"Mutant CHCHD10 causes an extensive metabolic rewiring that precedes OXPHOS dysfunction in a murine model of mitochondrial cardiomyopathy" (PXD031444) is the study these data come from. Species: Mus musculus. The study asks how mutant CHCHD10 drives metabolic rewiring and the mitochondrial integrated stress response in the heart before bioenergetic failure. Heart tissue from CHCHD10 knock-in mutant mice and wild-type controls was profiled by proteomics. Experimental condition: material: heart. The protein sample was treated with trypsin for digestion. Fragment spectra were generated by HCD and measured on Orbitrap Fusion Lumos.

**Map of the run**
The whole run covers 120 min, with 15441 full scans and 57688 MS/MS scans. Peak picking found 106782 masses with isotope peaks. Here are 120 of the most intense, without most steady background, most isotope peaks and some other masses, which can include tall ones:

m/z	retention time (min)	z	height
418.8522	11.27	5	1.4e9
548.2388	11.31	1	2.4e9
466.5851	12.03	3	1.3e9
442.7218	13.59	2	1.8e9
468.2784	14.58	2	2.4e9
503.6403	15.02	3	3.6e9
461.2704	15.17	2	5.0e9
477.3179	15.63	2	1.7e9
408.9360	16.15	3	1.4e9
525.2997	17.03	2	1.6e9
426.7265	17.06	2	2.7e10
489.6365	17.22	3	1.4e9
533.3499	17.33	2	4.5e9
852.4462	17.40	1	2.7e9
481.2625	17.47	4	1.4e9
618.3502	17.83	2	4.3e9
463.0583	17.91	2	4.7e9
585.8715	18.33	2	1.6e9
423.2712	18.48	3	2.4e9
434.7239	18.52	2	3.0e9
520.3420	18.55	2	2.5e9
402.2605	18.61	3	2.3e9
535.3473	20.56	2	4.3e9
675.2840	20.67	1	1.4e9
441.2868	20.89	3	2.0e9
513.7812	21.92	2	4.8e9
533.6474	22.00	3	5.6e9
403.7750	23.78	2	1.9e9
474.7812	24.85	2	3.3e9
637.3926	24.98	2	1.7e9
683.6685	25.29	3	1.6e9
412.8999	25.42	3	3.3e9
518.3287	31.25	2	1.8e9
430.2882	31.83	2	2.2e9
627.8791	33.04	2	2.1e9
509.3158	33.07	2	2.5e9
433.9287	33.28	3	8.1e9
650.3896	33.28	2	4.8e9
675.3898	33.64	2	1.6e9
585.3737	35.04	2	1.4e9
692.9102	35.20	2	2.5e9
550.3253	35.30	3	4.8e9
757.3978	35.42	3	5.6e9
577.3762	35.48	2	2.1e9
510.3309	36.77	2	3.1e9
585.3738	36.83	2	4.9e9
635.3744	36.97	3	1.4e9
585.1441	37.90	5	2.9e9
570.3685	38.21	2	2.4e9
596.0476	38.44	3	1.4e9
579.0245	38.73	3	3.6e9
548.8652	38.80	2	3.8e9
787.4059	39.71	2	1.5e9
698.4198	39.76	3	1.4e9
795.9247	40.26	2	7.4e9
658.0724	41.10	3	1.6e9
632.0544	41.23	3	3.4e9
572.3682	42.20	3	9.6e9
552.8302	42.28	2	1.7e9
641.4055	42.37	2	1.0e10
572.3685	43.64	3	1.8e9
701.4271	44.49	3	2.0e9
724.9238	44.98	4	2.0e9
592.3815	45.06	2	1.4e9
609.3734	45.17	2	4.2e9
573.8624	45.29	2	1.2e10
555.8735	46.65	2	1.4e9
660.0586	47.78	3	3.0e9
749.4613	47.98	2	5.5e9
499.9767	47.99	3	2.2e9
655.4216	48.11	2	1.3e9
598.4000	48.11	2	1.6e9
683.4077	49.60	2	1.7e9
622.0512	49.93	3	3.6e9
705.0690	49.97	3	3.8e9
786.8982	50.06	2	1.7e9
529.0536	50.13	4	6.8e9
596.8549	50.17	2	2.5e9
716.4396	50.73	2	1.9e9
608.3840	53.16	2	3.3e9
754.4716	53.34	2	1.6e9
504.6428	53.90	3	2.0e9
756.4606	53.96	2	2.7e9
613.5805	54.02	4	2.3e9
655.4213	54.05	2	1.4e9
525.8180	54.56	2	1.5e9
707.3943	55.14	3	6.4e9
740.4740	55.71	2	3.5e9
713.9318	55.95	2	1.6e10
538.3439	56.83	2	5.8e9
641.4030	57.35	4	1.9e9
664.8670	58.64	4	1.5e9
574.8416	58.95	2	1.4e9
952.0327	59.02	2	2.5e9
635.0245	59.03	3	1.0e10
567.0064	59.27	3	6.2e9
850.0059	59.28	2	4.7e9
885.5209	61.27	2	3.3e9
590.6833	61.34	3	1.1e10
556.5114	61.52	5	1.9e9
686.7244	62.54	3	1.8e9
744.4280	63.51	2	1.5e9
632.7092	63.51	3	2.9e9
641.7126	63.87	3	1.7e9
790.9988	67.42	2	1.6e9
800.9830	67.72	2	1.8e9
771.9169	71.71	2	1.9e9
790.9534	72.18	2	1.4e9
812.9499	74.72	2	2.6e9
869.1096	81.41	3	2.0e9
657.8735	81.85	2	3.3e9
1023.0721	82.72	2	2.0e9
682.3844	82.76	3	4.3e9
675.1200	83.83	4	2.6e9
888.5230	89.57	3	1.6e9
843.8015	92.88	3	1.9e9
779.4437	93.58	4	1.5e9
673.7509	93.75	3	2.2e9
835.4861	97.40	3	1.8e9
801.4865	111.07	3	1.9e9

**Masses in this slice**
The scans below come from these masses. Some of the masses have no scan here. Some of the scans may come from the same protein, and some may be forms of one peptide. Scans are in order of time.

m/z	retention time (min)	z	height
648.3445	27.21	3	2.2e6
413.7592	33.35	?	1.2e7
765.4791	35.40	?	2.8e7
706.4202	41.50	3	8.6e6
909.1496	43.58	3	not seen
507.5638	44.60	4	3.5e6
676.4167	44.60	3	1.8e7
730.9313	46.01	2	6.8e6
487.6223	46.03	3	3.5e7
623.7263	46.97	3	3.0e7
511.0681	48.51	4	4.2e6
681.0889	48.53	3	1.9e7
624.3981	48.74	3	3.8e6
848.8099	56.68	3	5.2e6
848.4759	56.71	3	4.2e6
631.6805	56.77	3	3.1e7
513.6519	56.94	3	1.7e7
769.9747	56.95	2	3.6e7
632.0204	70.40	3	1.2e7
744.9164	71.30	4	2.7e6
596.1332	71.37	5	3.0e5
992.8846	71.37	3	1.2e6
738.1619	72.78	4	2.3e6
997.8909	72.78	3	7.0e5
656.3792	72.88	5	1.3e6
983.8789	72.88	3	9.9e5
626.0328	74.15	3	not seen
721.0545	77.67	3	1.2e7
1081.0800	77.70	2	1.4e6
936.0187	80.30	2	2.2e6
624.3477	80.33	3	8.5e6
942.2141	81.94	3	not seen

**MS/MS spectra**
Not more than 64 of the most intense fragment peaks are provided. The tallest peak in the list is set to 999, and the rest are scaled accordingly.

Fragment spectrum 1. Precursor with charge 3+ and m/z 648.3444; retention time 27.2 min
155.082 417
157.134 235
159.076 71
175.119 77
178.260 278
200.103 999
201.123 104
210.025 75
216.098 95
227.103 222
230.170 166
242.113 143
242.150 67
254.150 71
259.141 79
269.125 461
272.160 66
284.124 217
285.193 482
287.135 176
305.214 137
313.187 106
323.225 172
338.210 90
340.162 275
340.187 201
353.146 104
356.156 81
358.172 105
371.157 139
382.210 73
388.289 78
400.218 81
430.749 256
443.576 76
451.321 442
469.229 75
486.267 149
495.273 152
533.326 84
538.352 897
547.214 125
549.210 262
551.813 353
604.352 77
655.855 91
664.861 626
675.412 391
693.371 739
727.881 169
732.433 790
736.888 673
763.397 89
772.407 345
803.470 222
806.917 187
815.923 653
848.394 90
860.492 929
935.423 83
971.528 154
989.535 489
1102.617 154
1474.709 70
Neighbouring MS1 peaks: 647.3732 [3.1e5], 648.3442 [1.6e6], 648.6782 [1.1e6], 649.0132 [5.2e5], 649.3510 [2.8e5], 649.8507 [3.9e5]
Candidates, best first:
1. AGAISASGPELEGAGHSK(tmtpro) [0.99]
Labelled peaks: 200.10 is b3, 860.49 is y6, 538.35 is y2, 732.43 is y4, 693.37 is y11++, 736.89 is y12++, 815.92 is y14++, 664.86 is y10++, 989.54 is y7, 285.19 is a4, 451.32 is y1, 155.08 is internal-GP, 675.41 is y3, 551.81 is y8++, 772.41 is y13++, 430.75 is y6++, 803.47 is y5, 227.10 is internal-PE, 284.12 is internal-GPE, 340.19 is internal-PEL, 806.92 is y14-H2O++, 727.88 is y12-H2O++, 1102.62 is y8, 971.53 is y7-H2O, 495.27 is y7++, 486.27 is y7-H2O++, 242.11 is internal-SGP, 371.16 is internal-SGPE, 305.21 is tag ion, 313.19 is b4, 201.12 is internal-IS, 216.10 is internal-ASG, 655.86 is y10-H2O++, 338.21 is y3++, 763.40 is y13-H2O++, 400.22 is b5, 469.23 is internal-PELE, 382.21 is b5-H2O, 254.15 is internal-AIS-H2O, 159.08 is internal-SA, 242.15 is internal-GAI, 272.16 is internal-AIS

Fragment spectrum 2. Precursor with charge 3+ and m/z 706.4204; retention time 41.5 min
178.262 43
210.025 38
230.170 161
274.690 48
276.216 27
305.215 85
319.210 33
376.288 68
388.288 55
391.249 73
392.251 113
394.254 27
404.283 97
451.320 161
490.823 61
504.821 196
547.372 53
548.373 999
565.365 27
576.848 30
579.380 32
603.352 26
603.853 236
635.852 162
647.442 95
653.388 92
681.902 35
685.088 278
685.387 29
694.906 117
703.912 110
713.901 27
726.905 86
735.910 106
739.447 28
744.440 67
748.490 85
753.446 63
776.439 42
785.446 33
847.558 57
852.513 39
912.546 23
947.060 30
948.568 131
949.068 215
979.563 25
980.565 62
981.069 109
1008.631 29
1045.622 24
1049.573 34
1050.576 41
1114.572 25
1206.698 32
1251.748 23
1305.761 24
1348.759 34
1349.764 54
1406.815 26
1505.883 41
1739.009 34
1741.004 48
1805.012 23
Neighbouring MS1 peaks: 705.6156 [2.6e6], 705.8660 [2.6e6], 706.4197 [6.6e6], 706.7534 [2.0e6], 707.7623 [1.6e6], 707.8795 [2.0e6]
Candidates, best first:
1. (tmtpro)-VK(tmtpro)GDM(ox)DVTVPK(tmtpro) [0.99]
Labelled peaks: 548.37 is y2, 685.09 is p-CH4SO+++, 504.82 is b4++, 635.85 is b6++, 451.32 is y1, 735.91 is b8++, 404.28 is b1, 647.44 is y3, 726.91 is b8-H2O++, 305.22 is tag ion, 748.49 is y4, 376.29 is a1, 847.56 is y5, 274.69 is y2++, 776.44 is b9-H2O++, 1505.88 is b9-CH4SO, 785.45 is b9++, 1206.70 is b6-CH4SO, 685.39 is b7++, 1008.63 is b4, 1406.82 is b8-CH4SO, 1305.76 is b7-CH4SO, 1045.62 is y7-CH4SO

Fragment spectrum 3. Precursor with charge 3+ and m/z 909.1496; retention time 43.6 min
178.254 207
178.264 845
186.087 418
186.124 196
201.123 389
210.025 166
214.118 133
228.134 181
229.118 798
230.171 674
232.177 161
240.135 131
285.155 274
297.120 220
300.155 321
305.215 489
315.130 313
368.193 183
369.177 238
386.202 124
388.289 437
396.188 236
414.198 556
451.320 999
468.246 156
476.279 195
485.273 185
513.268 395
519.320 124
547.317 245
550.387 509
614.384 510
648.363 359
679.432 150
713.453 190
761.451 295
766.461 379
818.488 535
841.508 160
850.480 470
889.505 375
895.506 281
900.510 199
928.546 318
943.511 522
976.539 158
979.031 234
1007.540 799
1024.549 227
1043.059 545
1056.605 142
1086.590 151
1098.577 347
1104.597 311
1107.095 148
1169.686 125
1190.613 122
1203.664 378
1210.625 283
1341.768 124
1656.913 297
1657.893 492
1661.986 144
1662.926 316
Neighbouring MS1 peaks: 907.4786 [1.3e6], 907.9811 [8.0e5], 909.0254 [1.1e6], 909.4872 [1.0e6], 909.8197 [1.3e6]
Candidates, best first:
1. VEANVQAGAGEGK(tmtpro)WEESEVK(tmtpro) [0.99]
Labelled peaks: 451.32 is y1, 1007.54 is y13++, 229.12 is b2, 414.20 is b4, 1043.06 is y14++, 943.51 is y11++, 550.39 is y2, 305.22 is tag ion, 850.48 is y9++, 186.09 is internal-AN, 513.27 is b5, 201.12 is a2, 766.46 is y4, 1098.58 is y15-NH3++, 300.16 is b3, 315.13 is internal-EAN, 1210.63 is y7, 895.51 is y5, 285.16 is internal-ANV, 396.19 is b4-H2O, 979.03 is y12++, 1024.55 is y6, 297.12 is internal-EAN-H2O, 186.12 is internal-NV-CO, 485.27 is a5, 228.13 is internal-VQ, 679.43 is y3, 1107.10 is y15++, 214.12 is internal-NV, 386.20 is a4

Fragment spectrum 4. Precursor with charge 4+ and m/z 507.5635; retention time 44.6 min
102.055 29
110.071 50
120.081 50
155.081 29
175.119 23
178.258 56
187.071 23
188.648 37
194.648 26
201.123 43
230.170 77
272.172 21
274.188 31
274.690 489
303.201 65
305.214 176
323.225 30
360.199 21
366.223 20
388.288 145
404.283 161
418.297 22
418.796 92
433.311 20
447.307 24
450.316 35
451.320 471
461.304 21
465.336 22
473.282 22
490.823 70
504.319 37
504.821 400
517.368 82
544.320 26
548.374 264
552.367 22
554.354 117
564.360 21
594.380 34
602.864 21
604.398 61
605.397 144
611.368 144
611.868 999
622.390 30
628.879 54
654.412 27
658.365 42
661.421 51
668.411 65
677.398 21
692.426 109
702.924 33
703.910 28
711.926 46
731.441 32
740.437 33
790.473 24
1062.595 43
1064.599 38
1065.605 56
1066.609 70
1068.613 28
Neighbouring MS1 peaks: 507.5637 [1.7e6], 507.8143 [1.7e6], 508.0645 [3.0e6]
Candidates, best first:
1. (tmtpro)-VK(tmtpro)GDVDISGPK(tmtpro) [0.99]
Labelled peaks: 611.87 is b6++, 274.69 is y2++, 451.32 is y1, 504.82 is b4++, 548.37 is y2, 305.21 is tag ion, 404.28 is b1, 605.40 is y3, 554.35 is b5++, 692.43 is y4, 418.80 is b2++, 668.41 is b7++, 303.20 is y3++, 711.93 is b8++, 201.12 is internal-IS, 702.92 is b8-H2O++, 740.44 is b9++, 155.08 is internal-GP, 447.31 is b3++, 602.86 is b6-H2O++, 433.31 is y1-H2O

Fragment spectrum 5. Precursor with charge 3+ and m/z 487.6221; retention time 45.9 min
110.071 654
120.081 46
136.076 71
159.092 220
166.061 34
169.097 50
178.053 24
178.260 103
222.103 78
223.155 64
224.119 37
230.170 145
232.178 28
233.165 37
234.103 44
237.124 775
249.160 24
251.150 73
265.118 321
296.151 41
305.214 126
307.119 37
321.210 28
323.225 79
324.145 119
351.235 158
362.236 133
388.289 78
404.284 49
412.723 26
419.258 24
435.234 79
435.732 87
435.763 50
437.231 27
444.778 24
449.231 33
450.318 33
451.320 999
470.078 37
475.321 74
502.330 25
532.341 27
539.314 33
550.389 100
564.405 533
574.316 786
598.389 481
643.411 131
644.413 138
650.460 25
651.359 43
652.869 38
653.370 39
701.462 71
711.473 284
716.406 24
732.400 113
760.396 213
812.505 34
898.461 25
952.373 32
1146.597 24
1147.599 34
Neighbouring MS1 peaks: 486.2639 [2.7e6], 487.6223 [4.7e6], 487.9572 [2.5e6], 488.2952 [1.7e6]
Candidates, best first:
1. (tmtpro)-GPDWHLK(tmtpro) [0.95]
Labelled peaks: 451.32 is y1, 574.32 is b3, 110.07 is imm H, 564.41 is y2, 159.09 is imm W, 760.40 is b4, 351.24 is y3++, 362.24 is b1, 305.21 is tag ion, 324.15 is internal-WH, 732.40 is a4, 251.15 is internal-HL, 701.46 is y3, 223.16 is internal-HL-CO, 435.76 is y4-NH3++, 296.15 is internal-WH-CO, 449.23 is b5++, 437.23 is internal-WHL

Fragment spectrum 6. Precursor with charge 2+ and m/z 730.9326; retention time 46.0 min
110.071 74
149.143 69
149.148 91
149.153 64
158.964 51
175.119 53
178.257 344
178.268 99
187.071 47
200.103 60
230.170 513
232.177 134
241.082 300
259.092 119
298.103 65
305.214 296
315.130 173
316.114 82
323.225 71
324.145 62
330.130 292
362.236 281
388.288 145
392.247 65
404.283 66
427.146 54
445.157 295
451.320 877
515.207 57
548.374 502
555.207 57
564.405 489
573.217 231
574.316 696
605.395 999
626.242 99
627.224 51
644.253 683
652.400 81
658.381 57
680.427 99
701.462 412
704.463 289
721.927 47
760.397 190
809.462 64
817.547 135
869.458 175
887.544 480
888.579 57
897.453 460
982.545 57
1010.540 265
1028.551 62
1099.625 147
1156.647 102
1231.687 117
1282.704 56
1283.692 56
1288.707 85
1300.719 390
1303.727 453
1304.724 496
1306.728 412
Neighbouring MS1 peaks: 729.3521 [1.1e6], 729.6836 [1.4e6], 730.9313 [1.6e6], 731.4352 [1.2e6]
Same neutral mass as scan 5, at another charge and at about the same time. Shared peaks include that scan's b1, b3, b4, y1, y2 and y3.
Candidates, best first:
1. (tmtpro)-GPDWHLK(tmtpro) [0.95]
Labelled peaks: 451.32 is y1, 574.32 is b3, 564.41 is y2, 887.54 is y4, 897.45 is b5, 701.46 is y3, 305.21 is tag ion, 362.24 is b1, 1010.54 is b6, 760.40 is b4, 869.46 is a5, 1099.63 is y6, 110.07 is imm H, 982.55 is a6, 721.93 is p-H2O++

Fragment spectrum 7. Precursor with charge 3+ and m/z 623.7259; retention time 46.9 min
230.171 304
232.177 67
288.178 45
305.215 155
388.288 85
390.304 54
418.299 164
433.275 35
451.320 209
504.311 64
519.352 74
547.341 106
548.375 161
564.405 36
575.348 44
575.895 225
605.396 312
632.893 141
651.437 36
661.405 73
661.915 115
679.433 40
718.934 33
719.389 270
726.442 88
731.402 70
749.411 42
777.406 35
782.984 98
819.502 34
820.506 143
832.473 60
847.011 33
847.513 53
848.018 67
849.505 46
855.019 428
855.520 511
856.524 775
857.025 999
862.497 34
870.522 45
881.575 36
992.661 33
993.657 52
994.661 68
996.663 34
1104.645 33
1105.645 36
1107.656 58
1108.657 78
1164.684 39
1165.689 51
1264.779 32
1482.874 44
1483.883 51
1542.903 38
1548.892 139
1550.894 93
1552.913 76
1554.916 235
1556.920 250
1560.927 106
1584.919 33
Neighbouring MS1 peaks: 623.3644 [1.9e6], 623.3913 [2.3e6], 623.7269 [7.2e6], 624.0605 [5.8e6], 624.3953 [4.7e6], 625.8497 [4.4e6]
Candidates, best first:
1. (tmtpro)-LEGDLK(tmtpro)GPK(tmtpro) [0.99]
Labelled peaks: 605.40 is y3, 719.39 is b4, 575.90 is y5++, 451.32 is y1, 418.30 is b1, 548.38 is y2, 305.22 is tag ion, 632.89 is b6++, 661.92 is y7++, 547.34 is b2, 726.44 is y8++, 519.35 is y4++, 661.41 is b7++, 832.47 is b5, 390.30 is a1, 1264.78 is b6

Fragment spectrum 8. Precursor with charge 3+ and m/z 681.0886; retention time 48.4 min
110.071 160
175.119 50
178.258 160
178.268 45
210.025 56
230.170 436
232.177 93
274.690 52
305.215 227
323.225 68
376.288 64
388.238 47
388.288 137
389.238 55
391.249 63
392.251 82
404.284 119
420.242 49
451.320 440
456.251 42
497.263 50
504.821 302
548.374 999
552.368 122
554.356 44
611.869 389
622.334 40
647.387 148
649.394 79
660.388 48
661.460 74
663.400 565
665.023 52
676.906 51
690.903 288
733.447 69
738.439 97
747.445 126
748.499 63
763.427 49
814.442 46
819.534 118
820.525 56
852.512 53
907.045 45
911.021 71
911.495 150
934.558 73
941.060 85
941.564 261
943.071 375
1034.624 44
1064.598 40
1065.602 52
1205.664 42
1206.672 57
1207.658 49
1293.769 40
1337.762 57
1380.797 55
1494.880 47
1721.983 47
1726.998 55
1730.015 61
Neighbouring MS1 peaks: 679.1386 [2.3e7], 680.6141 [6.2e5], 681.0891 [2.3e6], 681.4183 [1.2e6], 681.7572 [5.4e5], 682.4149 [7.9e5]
Candidates, best first:
1. (tmtpro)-VK(tmtpro)GDVDASLPK(tmtpro) [0.99]
Labelled peaks: 548.37 is y2, 451.32 is y1, 611.87 is b6++, 504.82 is b4++, 690.90 is b8++, 305.22 is tag ion, 647.39 is b7++, 747.45 is b9++, 404.28 is b1, 819.53 is y5, 738.44 is b9-H2O++, 661.46 is y3, 934.56 is y6, 376.29 is a1, 1206.67 is y9 13C, 1380.80 is b8, 274.69 is y2++, 554.36 is b5++, 1205.66 is y9, 1293.77 is b7

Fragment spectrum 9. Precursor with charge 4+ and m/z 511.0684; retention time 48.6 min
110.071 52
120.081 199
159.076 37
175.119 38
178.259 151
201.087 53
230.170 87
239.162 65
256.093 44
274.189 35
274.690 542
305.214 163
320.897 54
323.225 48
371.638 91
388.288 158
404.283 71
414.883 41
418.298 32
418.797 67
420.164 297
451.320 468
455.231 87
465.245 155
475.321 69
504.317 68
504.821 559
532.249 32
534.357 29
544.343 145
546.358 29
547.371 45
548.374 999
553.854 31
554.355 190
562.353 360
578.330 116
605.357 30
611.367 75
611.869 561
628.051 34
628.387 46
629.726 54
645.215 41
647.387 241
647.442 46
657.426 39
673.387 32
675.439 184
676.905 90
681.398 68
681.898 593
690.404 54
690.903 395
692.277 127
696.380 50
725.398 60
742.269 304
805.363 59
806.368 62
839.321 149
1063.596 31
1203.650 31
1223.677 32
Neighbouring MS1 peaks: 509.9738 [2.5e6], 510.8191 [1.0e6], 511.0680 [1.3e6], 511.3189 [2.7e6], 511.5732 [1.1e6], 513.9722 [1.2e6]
Same neutral mass as scan 8, in a different charge state and at about the same time. Shared peaks include that scan's b4++, b5++, b6++, b7++, b8++, y1, y2 and y2++.
Candidates, best first:
1. (tmtpro)-VK(tmtpro)GDVDASLPK(tmtpro) [0.99]
Labelled peaks: 548.37 is y2, 681.90 is b8-H2O++, 611.87 is b6++, 504.82 is b4++, 274.69 is y2++, 451.32 is y1, 690.90 is b8++, 647.39 is b7++, 554.36 is b5++, 305.21 is tag ion, 404.28 is b1, 418.80 is b2++, 159.08 is internal-AS, 605.36 is internal-K(tmtpro)GD

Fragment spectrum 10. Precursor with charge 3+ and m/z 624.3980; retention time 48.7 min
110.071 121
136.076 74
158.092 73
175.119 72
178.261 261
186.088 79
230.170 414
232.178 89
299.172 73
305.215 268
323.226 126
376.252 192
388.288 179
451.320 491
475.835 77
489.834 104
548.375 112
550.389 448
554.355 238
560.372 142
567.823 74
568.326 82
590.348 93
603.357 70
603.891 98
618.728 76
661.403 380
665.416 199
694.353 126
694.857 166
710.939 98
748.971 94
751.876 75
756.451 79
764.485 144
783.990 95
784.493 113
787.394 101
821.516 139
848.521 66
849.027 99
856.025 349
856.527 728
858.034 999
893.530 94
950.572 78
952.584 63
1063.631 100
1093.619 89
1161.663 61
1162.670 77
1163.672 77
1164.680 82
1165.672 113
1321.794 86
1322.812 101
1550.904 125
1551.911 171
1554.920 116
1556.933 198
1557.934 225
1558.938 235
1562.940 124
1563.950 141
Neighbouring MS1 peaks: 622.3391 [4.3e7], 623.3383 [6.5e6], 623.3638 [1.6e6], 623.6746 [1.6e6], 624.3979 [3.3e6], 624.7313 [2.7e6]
Candidates, best first:
1. (tmtpro)-AK(tmtpro)GLEVDVK(tmtpro) [0.99]
Labelled peaks: 451.32 is y1, 550.39 is y2, 661.40 is b7++, 305.22 is tag ion, 554.36 is b5++, 665.42 is y3, 376.25 is b1, 764.49 is y4, 489.83 is b4++, 1063.63 is y7, 603.89 is b6++, 710.94 is b8++, 893.53 is y5, 1321.79 is b7, 618.73 is p-NH3+++

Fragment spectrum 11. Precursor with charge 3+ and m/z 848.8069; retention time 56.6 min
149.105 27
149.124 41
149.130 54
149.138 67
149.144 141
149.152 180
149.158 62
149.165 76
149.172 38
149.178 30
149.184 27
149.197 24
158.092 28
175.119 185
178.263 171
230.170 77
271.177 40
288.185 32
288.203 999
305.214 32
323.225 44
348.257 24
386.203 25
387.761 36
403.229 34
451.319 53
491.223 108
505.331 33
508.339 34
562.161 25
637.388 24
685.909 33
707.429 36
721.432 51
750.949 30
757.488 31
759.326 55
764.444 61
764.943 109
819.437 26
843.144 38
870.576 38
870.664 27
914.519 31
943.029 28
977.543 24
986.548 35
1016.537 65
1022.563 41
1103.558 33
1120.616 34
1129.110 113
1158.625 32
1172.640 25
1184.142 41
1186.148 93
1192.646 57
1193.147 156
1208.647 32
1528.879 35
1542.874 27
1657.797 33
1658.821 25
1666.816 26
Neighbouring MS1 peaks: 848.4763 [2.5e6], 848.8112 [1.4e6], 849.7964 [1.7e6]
Candidates, best first: no reliable match

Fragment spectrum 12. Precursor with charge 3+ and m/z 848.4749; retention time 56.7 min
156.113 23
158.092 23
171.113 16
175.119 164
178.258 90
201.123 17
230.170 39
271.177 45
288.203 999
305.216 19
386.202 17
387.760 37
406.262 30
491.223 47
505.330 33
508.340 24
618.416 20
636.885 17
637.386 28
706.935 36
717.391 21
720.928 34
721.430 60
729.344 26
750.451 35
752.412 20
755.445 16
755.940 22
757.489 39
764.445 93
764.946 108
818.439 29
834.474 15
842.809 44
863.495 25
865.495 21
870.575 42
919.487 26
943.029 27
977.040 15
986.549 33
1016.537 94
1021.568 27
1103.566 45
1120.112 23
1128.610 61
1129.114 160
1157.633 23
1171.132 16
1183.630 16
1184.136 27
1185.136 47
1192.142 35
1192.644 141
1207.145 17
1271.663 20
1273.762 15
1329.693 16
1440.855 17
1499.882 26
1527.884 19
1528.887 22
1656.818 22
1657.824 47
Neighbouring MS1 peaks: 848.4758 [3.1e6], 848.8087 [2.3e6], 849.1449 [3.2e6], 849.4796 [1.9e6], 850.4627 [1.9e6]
Candidates, best first:
1. (tmtpro)-TVIRLPSGSGPASPTTGSAVDIR [0.99]
Labelled peaks: 288.20 is y2, 175.12 is y1, 1129.11 is b21++ 13C, 764.95 is b13++ 13C, 1016.54 is y10, 764.45 is b13++, 1128.61 is b21++, 721.43 is b12++ 13C, 1103.57 is y11, 271.18 is y2-NH3, 842.81 is p-NH3+++, 870.58 is b5-NH3, 757.49 is b4-NH3, 387.76 is b4++, 720.93 is b12++, 505.33 is b2, 406.26 is b1, 818.44 is y8, 1021.57 is b19++, 1499.88 is a13, 919.49 is y9, 863.50 is b15++, 158.09 is y1-NH3, 1656.82 is y18, 755.94 is b13-NH3++, 1528.89 is b13 13C, 717.39 is y7, 618.42 is b3, 1271.66 is y13, 305.22 is tag ion, 1527.88 is b13, 636.89 is b10++, 1440.86 is b12, 386.20 is y3-NH3, 171.11 is internal-AV, 755.45 is b13-H2O++, 977.04 is b18-H2O++

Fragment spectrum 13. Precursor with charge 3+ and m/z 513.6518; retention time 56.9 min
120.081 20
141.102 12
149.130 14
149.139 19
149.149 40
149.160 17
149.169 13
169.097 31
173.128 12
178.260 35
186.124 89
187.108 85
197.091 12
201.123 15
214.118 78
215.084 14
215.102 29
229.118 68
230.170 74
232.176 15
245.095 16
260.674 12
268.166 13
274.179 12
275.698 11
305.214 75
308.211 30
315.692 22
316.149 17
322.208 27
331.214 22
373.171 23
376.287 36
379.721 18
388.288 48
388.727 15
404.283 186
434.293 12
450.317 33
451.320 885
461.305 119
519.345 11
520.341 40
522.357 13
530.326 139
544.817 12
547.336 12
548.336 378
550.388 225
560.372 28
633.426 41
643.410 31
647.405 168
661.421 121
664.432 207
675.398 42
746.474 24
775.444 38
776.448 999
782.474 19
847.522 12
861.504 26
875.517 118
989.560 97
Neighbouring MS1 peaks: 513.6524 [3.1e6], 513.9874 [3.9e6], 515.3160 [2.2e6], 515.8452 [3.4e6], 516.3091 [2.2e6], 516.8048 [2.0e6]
Candidates, best first:
1. (tmtpro)-VGSLDVNVK(tmtpro) [0.99]
Labelled peaks: 776.45 is b5, 451.32 is y1, 548.34 is b3, 550.39 is y2, 664.43 is y3, 404.28 is b1, 647.41 is y3-NH3, 530.33 is b3-H2O, 661.42 is b4, 461.31 is b2, 875.52 is b6, 989.56 is b7, 186.12 is internal-VN-CO, 187.11 is internal-DV-CO, 214.12 is internal-VN, 305.21 is tag ion, 229.12 is internal-LD, 633.43 is a4, 520.34 is a3, 376.29 is a1, 643.41 is b4-H2O, 215.10 is internal-DV, 861.50 is y5-NH3, 746.47 is y4-NH3, 373.17 is internal-GSLD, 316.15 is internal-SLD, 201.12 is internal-SL, 847.52 is a6, 173.13 is internal-SL-CO, 434.29 is y1-NH3, 275.70 is y2++

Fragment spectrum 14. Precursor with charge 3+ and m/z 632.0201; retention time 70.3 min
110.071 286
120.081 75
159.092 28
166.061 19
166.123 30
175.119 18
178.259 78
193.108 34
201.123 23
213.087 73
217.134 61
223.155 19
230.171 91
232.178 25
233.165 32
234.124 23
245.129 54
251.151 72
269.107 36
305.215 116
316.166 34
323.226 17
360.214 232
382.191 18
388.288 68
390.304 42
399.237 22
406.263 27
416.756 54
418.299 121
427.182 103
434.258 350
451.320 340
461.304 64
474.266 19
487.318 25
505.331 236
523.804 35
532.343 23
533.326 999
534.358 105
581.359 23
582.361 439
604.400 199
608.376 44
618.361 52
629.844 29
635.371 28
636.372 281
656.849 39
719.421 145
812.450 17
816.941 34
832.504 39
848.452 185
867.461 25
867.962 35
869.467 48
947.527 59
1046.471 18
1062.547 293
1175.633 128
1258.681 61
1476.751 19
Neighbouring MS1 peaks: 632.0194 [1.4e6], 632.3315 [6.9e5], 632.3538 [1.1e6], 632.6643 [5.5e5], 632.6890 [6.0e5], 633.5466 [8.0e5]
Candidates, best first:
1. (tmtpro)-ISMPDVDLHMK(tmtpro) [0.99]
Labelled peaks: 582.36 is y2, 451.32 is y1, 1062.55 is b7, 110.07 is imm H, 636.37 is b3, 505.33 is b2, 360.21 is y3++, 848.45 is b5, 719.42 is y3, 1175.63 is b8, 418.30 is b1, 305.22 is tag ion, 427.18 is internal-PDVD, 213.09 is internal-PD, 251.15 is internal-LH, 1258.68 is y8, 947.53 is b6, 416.76 is y4++, 618.36 is b3-H2O, 608.38 is a3, 390.30 is a1, 656.85 is b9++, 832.50 is y4, 269.11 is internal-HM, 523.80 is y6++, 629.84 is y8++, 487.32 is b2-H2O, 223.16 is internal-LH-CO, 474.27 is y5++, 1476.75 is y10, 382.19 is internal-LHM

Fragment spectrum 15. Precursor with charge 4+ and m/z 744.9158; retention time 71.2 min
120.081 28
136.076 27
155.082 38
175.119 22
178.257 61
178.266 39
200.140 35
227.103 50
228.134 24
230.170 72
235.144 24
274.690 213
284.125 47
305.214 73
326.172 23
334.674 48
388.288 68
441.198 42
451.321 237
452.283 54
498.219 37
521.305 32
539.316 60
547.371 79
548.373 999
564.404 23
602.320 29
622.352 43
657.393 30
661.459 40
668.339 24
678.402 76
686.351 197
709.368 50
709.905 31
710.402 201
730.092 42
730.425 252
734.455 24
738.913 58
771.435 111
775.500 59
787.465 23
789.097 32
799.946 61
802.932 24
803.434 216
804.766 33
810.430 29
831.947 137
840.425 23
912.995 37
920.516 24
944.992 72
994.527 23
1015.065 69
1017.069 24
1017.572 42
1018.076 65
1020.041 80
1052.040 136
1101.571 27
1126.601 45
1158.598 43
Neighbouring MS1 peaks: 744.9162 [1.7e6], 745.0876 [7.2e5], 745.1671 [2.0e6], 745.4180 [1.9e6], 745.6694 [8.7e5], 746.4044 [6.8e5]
Candidates, best first:
1. (tmtpro)-FSM(ox)PGFK(tmtpro)GEGPEVDVNLPK(tmtpro) [0.99]
Labelled peaks: 548.37 is y2, 451.32 is y1, 803.43 is b9++, 274.69 is y2++, 710.40 is b7++, 686.35 is b3, 831.95 is b10++, 1052.04 is b14++, 305.21 is tag ion, 944.99 is b12++, 539.32 is b2, 775.50 is y4, 738.91 is b8++, 452.28 is b1, 227.10 is internal-PE, 284.13 is internal-EGP, 1158.60 is b16++, 622.35 is b3-CH4SO, 441.20 is internal-PEVD, 661.46 is y3, 155.08 is internal-PG, 200.14 is internal-NL-CO, 521.31 is b2-H2O, 120.08 is imm F, 1101.57 is b15++, 920.52 is internal-PGFK(tmtpro)GE, 228.13 is internal-NL, 668.34 is b3-H2O, 734.46 is internal-PGFK(tmtpro), 994.53 is b13++, 326.17 is internal-PEV, 840.43 is b5

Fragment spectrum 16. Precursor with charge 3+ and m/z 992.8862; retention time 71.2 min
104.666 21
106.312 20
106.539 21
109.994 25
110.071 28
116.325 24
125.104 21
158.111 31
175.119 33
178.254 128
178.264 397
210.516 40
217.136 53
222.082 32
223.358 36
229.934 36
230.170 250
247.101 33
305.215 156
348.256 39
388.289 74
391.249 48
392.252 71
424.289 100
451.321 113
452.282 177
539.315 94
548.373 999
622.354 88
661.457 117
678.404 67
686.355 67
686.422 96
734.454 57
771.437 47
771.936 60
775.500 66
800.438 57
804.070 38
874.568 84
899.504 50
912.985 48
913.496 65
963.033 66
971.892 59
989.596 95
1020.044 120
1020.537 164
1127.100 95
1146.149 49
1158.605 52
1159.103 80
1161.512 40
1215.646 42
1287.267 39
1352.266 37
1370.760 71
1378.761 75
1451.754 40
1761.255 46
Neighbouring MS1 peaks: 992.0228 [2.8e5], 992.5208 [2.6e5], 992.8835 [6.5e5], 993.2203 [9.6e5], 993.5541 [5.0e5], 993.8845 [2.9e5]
Same neutral mass as scan 15, in a different charge state and at about the same time. Recurring here: scan 15's b1, b2, b3, b16++, y1, y2, y3 and y4.
Candidates, best first:
1. (tmtpro)-FSM(ox)PGFK(tmtpro)GEGPEVDVNLPK(tmtpro) [0.99]
Labelled peaks: 548.37 is y2, 452.28 is b1, 305.22 is tag ion, 661.46 is y3, 451.32 is y1, 424.29 is a1, 989.60 is y6, 539.32 is b2, 622.35 is b3-CH4SO, 874.57 is y5, 1159.10 is b16++ 13C, 686.36 is b3, 775.50 is y4, 734.45 is internal-PGFK(tmtpro), 1158.61 is b16++, 1146.15 is y16++

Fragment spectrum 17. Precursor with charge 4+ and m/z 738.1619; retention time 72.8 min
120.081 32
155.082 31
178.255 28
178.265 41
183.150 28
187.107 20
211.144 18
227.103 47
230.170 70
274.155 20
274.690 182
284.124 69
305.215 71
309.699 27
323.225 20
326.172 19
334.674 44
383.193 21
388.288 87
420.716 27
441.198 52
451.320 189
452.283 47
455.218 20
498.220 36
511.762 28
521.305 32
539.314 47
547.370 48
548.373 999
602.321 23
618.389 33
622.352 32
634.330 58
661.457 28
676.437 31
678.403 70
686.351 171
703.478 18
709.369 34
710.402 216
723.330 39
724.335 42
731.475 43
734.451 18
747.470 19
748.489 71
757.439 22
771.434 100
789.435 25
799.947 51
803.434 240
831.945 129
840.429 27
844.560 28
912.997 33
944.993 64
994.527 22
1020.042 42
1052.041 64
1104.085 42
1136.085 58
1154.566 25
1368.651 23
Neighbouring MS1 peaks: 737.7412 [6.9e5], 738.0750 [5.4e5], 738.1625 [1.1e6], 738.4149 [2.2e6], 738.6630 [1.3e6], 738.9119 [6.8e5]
Candidates, best first:
1. (tmtpro)-FSM(ox)PGFK(tmtpro)GEGPEVDVSLPK(tmtpro) [0.99]
Labelled peaks: 548.37 is y2, 803.43 is b9++, 710.40 is b7++, 451.32 is y1, 274.69 is y2++, 686.35 is b3, 831.95 is b10++, 748.49 is y4, 305.22 is tag ion, 284.12 is internal-EGP, 1052.04 is b14++, 944.99 is b12++, 1136.09 is b16-H2O++, 441.20 is internal-PEVD, 227.10 is internal-PE, 452.28 is b1, 539.31 is b2, 521.31 is b2-H2O, 622.35 is b3-CH4SO, 120.08 is imm F, 155.08 is internal-PG, 661.46 is y3, 183.15 is internal-LP-CO, 840.43 is b5, 994.53 is b13++, 383.19 is internal-GPEV, 187.11 is internal-VS, 326.17 is internal-PEV, 211.14 is internal-LP, 734.45 is internal-PGFK(tmtpro)

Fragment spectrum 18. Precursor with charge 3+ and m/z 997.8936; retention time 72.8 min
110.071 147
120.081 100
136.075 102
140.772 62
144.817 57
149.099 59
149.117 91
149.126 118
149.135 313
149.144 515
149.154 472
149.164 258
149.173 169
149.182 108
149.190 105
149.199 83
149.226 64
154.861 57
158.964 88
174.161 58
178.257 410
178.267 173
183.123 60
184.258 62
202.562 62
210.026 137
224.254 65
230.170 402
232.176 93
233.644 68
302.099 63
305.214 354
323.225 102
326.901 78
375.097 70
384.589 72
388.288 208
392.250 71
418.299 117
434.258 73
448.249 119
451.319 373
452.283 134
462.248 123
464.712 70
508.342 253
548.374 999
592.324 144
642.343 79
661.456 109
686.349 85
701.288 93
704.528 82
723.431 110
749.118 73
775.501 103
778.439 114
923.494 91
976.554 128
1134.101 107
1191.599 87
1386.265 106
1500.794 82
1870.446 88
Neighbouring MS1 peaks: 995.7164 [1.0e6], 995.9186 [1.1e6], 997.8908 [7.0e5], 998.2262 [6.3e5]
Candidates, best first:
1. (tmtpro)-FSM(ox)PGFK(tmtpro)AEGPEVDVNLPK(tmtpro) as its M+1 isotope [0.80]
2. something unlisted [0.20]
Labelled peaks: 548.37 is y2, 451.32 is y1, 305.21 is tag ion, 452.28 is b1, 661.46 is y3, 775.50 is y4, 120.08 is imm F, 923.49 is b6-CH4SO, 686.35 is b3

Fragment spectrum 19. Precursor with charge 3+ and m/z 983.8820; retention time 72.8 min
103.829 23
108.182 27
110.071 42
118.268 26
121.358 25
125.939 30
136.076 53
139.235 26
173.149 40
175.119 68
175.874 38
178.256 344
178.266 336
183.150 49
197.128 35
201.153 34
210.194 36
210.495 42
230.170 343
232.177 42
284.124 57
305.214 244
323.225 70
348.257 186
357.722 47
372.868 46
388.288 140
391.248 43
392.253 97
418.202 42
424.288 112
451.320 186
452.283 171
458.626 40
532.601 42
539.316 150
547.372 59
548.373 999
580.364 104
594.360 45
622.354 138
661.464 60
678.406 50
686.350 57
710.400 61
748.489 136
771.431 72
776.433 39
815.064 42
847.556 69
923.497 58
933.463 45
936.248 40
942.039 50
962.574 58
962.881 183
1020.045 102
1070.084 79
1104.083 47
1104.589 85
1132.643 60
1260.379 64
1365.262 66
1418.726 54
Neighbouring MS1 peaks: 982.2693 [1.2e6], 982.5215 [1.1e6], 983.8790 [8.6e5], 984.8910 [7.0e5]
Same neutral mass as scan 17, in a different charge state and at about the same time. Shared peaks include that scan's b1, b2, b3, b7++, y1, y2, y3 and y4.
Candidates, best first:
1. (tmtpro)-FSM(ox)PGFK(tmtpro)GEGPEVDVSLPK(tmtpro) [0.99]
Labelled peaks: 548.37 is y2, 305.21 is tag ion, 451.32 is y1, 452.28 is b1, 539.32 is b2, 622.35 is b3-CH4SO, 748.49 is y4, 847.56 is y5, 710.40 is b7++, 1132.64 is y16++, 661.46 is y3, 923.50 is b6-CH4SO, 284.12 is internal-EGP, 686.35 is b3

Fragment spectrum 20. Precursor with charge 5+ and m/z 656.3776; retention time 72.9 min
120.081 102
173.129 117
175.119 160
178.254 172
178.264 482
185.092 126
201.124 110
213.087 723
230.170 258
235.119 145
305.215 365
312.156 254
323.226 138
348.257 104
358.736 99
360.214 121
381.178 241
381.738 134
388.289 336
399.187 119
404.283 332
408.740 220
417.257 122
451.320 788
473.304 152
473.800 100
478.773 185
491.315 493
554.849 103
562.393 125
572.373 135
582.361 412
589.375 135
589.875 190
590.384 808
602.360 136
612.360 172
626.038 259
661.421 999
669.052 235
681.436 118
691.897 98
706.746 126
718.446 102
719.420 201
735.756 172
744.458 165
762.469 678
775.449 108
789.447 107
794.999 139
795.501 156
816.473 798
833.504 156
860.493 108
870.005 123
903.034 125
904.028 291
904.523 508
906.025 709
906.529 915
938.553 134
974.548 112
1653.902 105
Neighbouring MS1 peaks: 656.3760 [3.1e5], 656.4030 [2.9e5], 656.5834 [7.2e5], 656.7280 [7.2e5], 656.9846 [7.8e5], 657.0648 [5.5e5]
Candidates, best first:
1. (tmtpro)-VSVATPDVSLEASEGAVK(tmtpro)LPHMK(tmtpro) [0.99]
Labelled peaks: 661.42 is b4, 590.38 is b3, 816.47 is y4, 451.32 is y1, 213.09 is internal-PD, 762.47 is b5, 491.32 is b2, 582.36 is y2, 305.22 is tag ion, 404.28 is b1, 626.04 is y12+++, 312.16 is internal-PDV, 669.05 is y13+++, 408.74 is y4++, 719.42 is y3, 735.76 is y15+++, 744.46 is b5-H2O, 795.50 is y9++ 13C, 473.30 is b2-H2O, 235.12 is internal-PH, 795.00 is y9++, 602.36 is y11+++, 572.37 is b3-H2O, 938.55 is y12++, 706.75 is y14+++, 185.09 is internal-PD-CO, 562.39 is a3, 903.03 is y11++, 360.21 is y3++, 399.19 is internal-PDVS, 681.44 is y6++, 173.13 is internal-SL-CO, 974.55 is b7, 201.12 is internal-SL

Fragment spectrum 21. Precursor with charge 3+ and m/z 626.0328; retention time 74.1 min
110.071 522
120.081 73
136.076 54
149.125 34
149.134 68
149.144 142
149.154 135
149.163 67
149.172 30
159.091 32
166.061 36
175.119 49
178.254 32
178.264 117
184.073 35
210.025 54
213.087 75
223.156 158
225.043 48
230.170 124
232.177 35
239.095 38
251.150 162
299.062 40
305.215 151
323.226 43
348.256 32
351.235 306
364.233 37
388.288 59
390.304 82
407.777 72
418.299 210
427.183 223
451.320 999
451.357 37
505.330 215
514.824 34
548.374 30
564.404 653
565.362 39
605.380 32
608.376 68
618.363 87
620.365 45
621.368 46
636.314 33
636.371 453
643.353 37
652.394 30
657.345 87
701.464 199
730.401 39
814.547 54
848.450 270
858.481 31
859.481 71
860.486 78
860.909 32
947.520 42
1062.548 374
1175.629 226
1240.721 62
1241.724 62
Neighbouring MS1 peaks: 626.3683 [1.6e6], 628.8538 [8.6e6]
Candidates, best first:
1. (tmtpro)-ISMPDVDLHIK(tmtpro) [0.50]
2. (tmtpro)-ISMPDVDLHLK(tmtpro) [0.50]
I/L variants: identical fragment masses.
Labelled peaks (best match): 451.32 is y1, 564.40 is y2, 110.07 is imm H, 636.37 is b3, 1062.55 is b7, 351.24 is y3++, 848.45 is b5, 1175.63 is b8, 427.18 is internal-PDVD, 505.33 is b2, 418.30 is b1, 701.46 is y3, 251.15 is internal-LH, 223.16 is internal-LH-CO, 305.22 is tag ion, 618.36 is b3-H2O, 390.30 is a1, 213.09 is internal-PD, 407.78 is y4++, 608.38 is a3, 1241.72 is y8 13C, 1240.72 is y8, 814.55 is y4, 947.52 is b6, 364.23 is internal-LHI, 514.82 is y6++

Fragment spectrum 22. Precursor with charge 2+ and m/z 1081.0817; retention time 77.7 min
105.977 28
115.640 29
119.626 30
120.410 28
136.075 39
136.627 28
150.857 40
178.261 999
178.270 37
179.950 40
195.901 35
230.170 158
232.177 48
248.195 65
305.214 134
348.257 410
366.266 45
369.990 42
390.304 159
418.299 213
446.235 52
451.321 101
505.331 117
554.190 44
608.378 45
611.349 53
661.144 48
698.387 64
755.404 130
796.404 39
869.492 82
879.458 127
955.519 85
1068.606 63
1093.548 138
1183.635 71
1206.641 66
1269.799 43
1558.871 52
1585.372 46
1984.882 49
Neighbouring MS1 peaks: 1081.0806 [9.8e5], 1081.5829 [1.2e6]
Candidates, best first:
1. (tmtpro)-ISMQDVDLSLGSC(cam)K(tmtpro) [0.99]
Labelled peaks: 418.30 is b1, 390.30 is a1, 1093.55 is b7, 305.21 is tag ion, 755.40 is y4, 879.46 is b5, 505.33 is b2, 451.32 is y1, 955.52 is y6, 1183.64 is y8, 1206.64 is b8, 698.39 is y3, 1068.61 is y7, 611.35 is y2, 608.38 is a3

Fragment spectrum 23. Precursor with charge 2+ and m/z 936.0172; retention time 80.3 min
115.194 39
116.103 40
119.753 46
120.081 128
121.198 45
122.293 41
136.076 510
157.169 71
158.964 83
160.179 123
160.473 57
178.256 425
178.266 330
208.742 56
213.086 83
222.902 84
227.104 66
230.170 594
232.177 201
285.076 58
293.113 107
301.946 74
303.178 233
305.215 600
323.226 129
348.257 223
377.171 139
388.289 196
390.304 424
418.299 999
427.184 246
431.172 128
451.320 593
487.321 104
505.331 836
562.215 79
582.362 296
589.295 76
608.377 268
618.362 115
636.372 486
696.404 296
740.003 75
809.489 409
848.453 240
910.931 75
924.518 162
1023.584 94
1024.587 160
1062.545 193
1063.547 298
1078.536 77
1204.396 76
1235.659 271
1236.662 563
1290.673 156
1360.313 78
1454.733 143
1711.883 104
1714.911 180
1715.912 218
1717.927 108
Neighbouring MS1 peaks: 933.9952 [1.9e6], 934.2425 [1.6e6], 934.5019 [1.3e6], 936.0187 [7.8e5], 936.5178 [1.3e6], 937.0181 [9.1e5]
Candidates, best first:
1. (tmtpro)-ISMPDVDLNMK(tmtpro) [0.99]
Labelled peaks: 418.30 is b1, 505.33 is b2, 305.22 is tag ion, 451.32 is y1, 636.37 is b3, 390.30 is a1, 809.49 is y4, 696.40 is y3, 582.36 is y2, 1235.66 is y8, 608.38 is a3, 427.18 is internal-PDVD, 848.45 is b5, 1062.55 is b7, 924.52 is y5, 618.36 is b3-H2O, 487.32 is b2-H2O, 1023.58 is y6, 213.09 is internal-PD

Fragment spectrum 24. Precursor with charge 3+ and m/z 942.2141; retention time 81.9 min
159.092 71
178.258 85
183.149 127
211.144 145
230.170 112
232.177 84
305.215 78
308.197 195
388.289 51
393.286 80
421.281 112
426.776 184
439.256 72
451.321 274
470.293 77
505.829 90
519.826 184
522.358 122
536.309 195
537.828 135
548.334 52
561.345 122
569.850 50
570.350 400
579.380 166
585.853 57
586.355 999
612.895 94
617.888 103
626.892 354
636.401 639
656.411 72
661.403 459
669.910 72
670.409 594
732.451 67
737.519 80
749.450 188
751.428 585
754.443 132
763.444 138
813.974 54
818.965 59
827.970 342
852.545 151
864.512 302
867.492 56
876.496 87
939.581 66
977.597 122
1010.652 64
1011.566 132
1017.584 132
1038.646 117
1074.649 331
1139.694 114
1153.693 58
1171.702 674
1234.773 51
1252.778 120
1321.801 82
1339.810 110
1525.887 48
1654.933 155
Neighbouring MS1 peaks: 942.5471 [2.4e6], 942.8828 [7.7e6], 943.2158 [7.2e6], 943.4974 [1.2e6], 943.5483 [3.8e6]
Candidates, best first:
1. (tmtpro)-APEVDVQGPEWSLK(tmtpro)MPK(tmtpro) as its M+1 isotope [0.35]
2. something unlisted [0.65]
Labelled peaks: 451.32 is y1, 749.45 is y7++, 612.90 is y5++, 656.41 is y6++, 159.09 is imm W, 813.97 is y8++

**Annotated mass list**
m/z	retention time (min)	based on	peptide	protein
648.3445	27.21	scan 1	AGAISASGPELEGAGHSK(tmtpro)	Ahnak
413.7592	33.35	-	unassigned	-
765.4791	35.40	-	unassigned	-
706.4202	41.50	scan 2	(tmtpro)-VK(tmtpro)GDM(ox)DVTVPK(tmtpro)	Ahnak
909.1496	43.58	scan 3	VEANVQAGAGEGK(tmtpro)WEESEVK(tmtpro)	Ahnak
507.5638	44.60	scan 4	(tmtpro)-VK(tmtpro)GDVDISGPK(tmtpro)	Ahnak
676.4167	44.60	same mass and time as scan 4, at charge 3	(tmtpro)-VK(tmtpro)GDVDISGPK(tmtpro)	Ahnak
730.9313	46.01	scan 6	(tmtpro)-GPDWHLK(tmtpro)	Ahnak
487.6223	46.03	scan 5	(tmtpro)-GPDWHLK(tmtpro)	Ahnak
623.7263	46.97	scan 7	(tmtpro)-LEGDLK(tmtpro)GPK(tmtpro)	Ahnak
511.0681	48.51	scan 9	(tmtpro)-VK(tmtpro)GDVDASLPK(tmtpro)	Ahnak
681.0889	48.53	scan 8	(tmtpro)-VK(tmtpro)GDVDASLPK(tmtpro)	Ahnak
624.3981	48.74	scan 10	(tmtpro)-AK(tmtpro)GLEVDVK(tmtpro)	Ahnak
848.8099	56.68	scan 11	unassigned	-
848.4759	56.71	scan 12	(tmtpro)-TVIRLPSGSGPASPTTGSAVDIR	Ahnak
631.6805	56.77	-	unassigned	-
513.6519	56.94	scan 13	(tmtpro)-VGSLDVNVK(tmtpro)	Ahnak
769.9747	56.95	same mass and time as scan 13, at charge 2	(tmtpro)-VGSLDVNVK(tmtpro)	Ahnak
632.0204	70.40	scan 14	(tmtpro)-ISMPDVDLHMK(tmtpro)	Ahnak
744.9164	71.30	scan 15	(tmtpro)-FSM(ox)PGFK(tmtpro)GEGPEVDVNLPK(tmtpro)	Ahnak
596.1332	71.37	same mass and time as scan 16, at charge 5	(tmtpro)-FSM(ox)PGFK(tmtpro)GEGPEVDVNLPK(tmtpro)	Ahnak
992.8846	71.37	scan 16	(tmtpro)-FSM(ox)PGFK(tmtpro)GEGPEVDVNLPK(tmtpro)	Ahnak
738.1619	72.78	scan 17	(tmtpro)-FSM(ox)PGFK(tmtpro)GEGPEVDVSLPK(tmtpro)	Ahnak
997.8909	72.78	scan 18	(tmtpro)-FSM(ox)PGFK(tmtpro)AEGPEVDVNLPK(tmtpro) as its M+1 isotope (uncertain)	Ahnak, if the peptide is right
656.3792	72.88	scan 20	(tmtpro)-VSVATPDVSLEASEGAVK(tmtpro)LPHMK(tmtpro)	Ahnak
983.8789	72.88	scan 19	(tmtpro)-FSM(ox)PGFK(tmtpro)GEGPEVDVSLPK(tmtpro)	Ahnak
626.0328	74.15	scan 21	(tmtpro)-ISMPDVDLHIK(tmtpro) (I or L uncertain)	Ahnak
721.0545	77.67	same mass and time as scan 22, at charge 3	(tmtpro)-ISMQDVDLSLGSC(cam)K(tmtpro)	Ahnak
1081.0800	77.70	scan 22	(tmtpro)-ISMQDVDLSLGSC(cam)K(tmtpro)	Ahnak
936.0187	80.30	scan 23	(tmtpro)-ISMPDVDLNMK(tmtpro)	Ahnak
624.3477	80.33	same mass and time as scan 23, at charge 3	(tmtpro)-ISMPDVDLNMK(tmtpro)	Ahnak
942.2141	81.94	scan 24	(tmtpro)-APEVDVQGPEWSLK(tmtpro)MPK(tmtpro) as its M+1 isotope (only a guess)	Ahnak, if the peptide is right

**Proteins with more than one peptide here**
- Scans 1, 2, 3, 4, 5, 6, 7, 8, 9, 10, 12, 13, 14, 15, 16, 17, 19, 20, 21, 22 and 23: 17 peptides of AHNAK nucleoprotein (Ahnak, E9Q616). These scans cover residues 205-245, 255-263, 506-519, 604-612, 698-708, 945-955, 970-978, 1194-1204, 1208-1218, 1246-1252, 2886-2904, 3035-3045, 3338-3356, 4177-4187, 5165-5187 and 5460-5479 of its 5656 residues. Scans 18 and 24 may belong here too.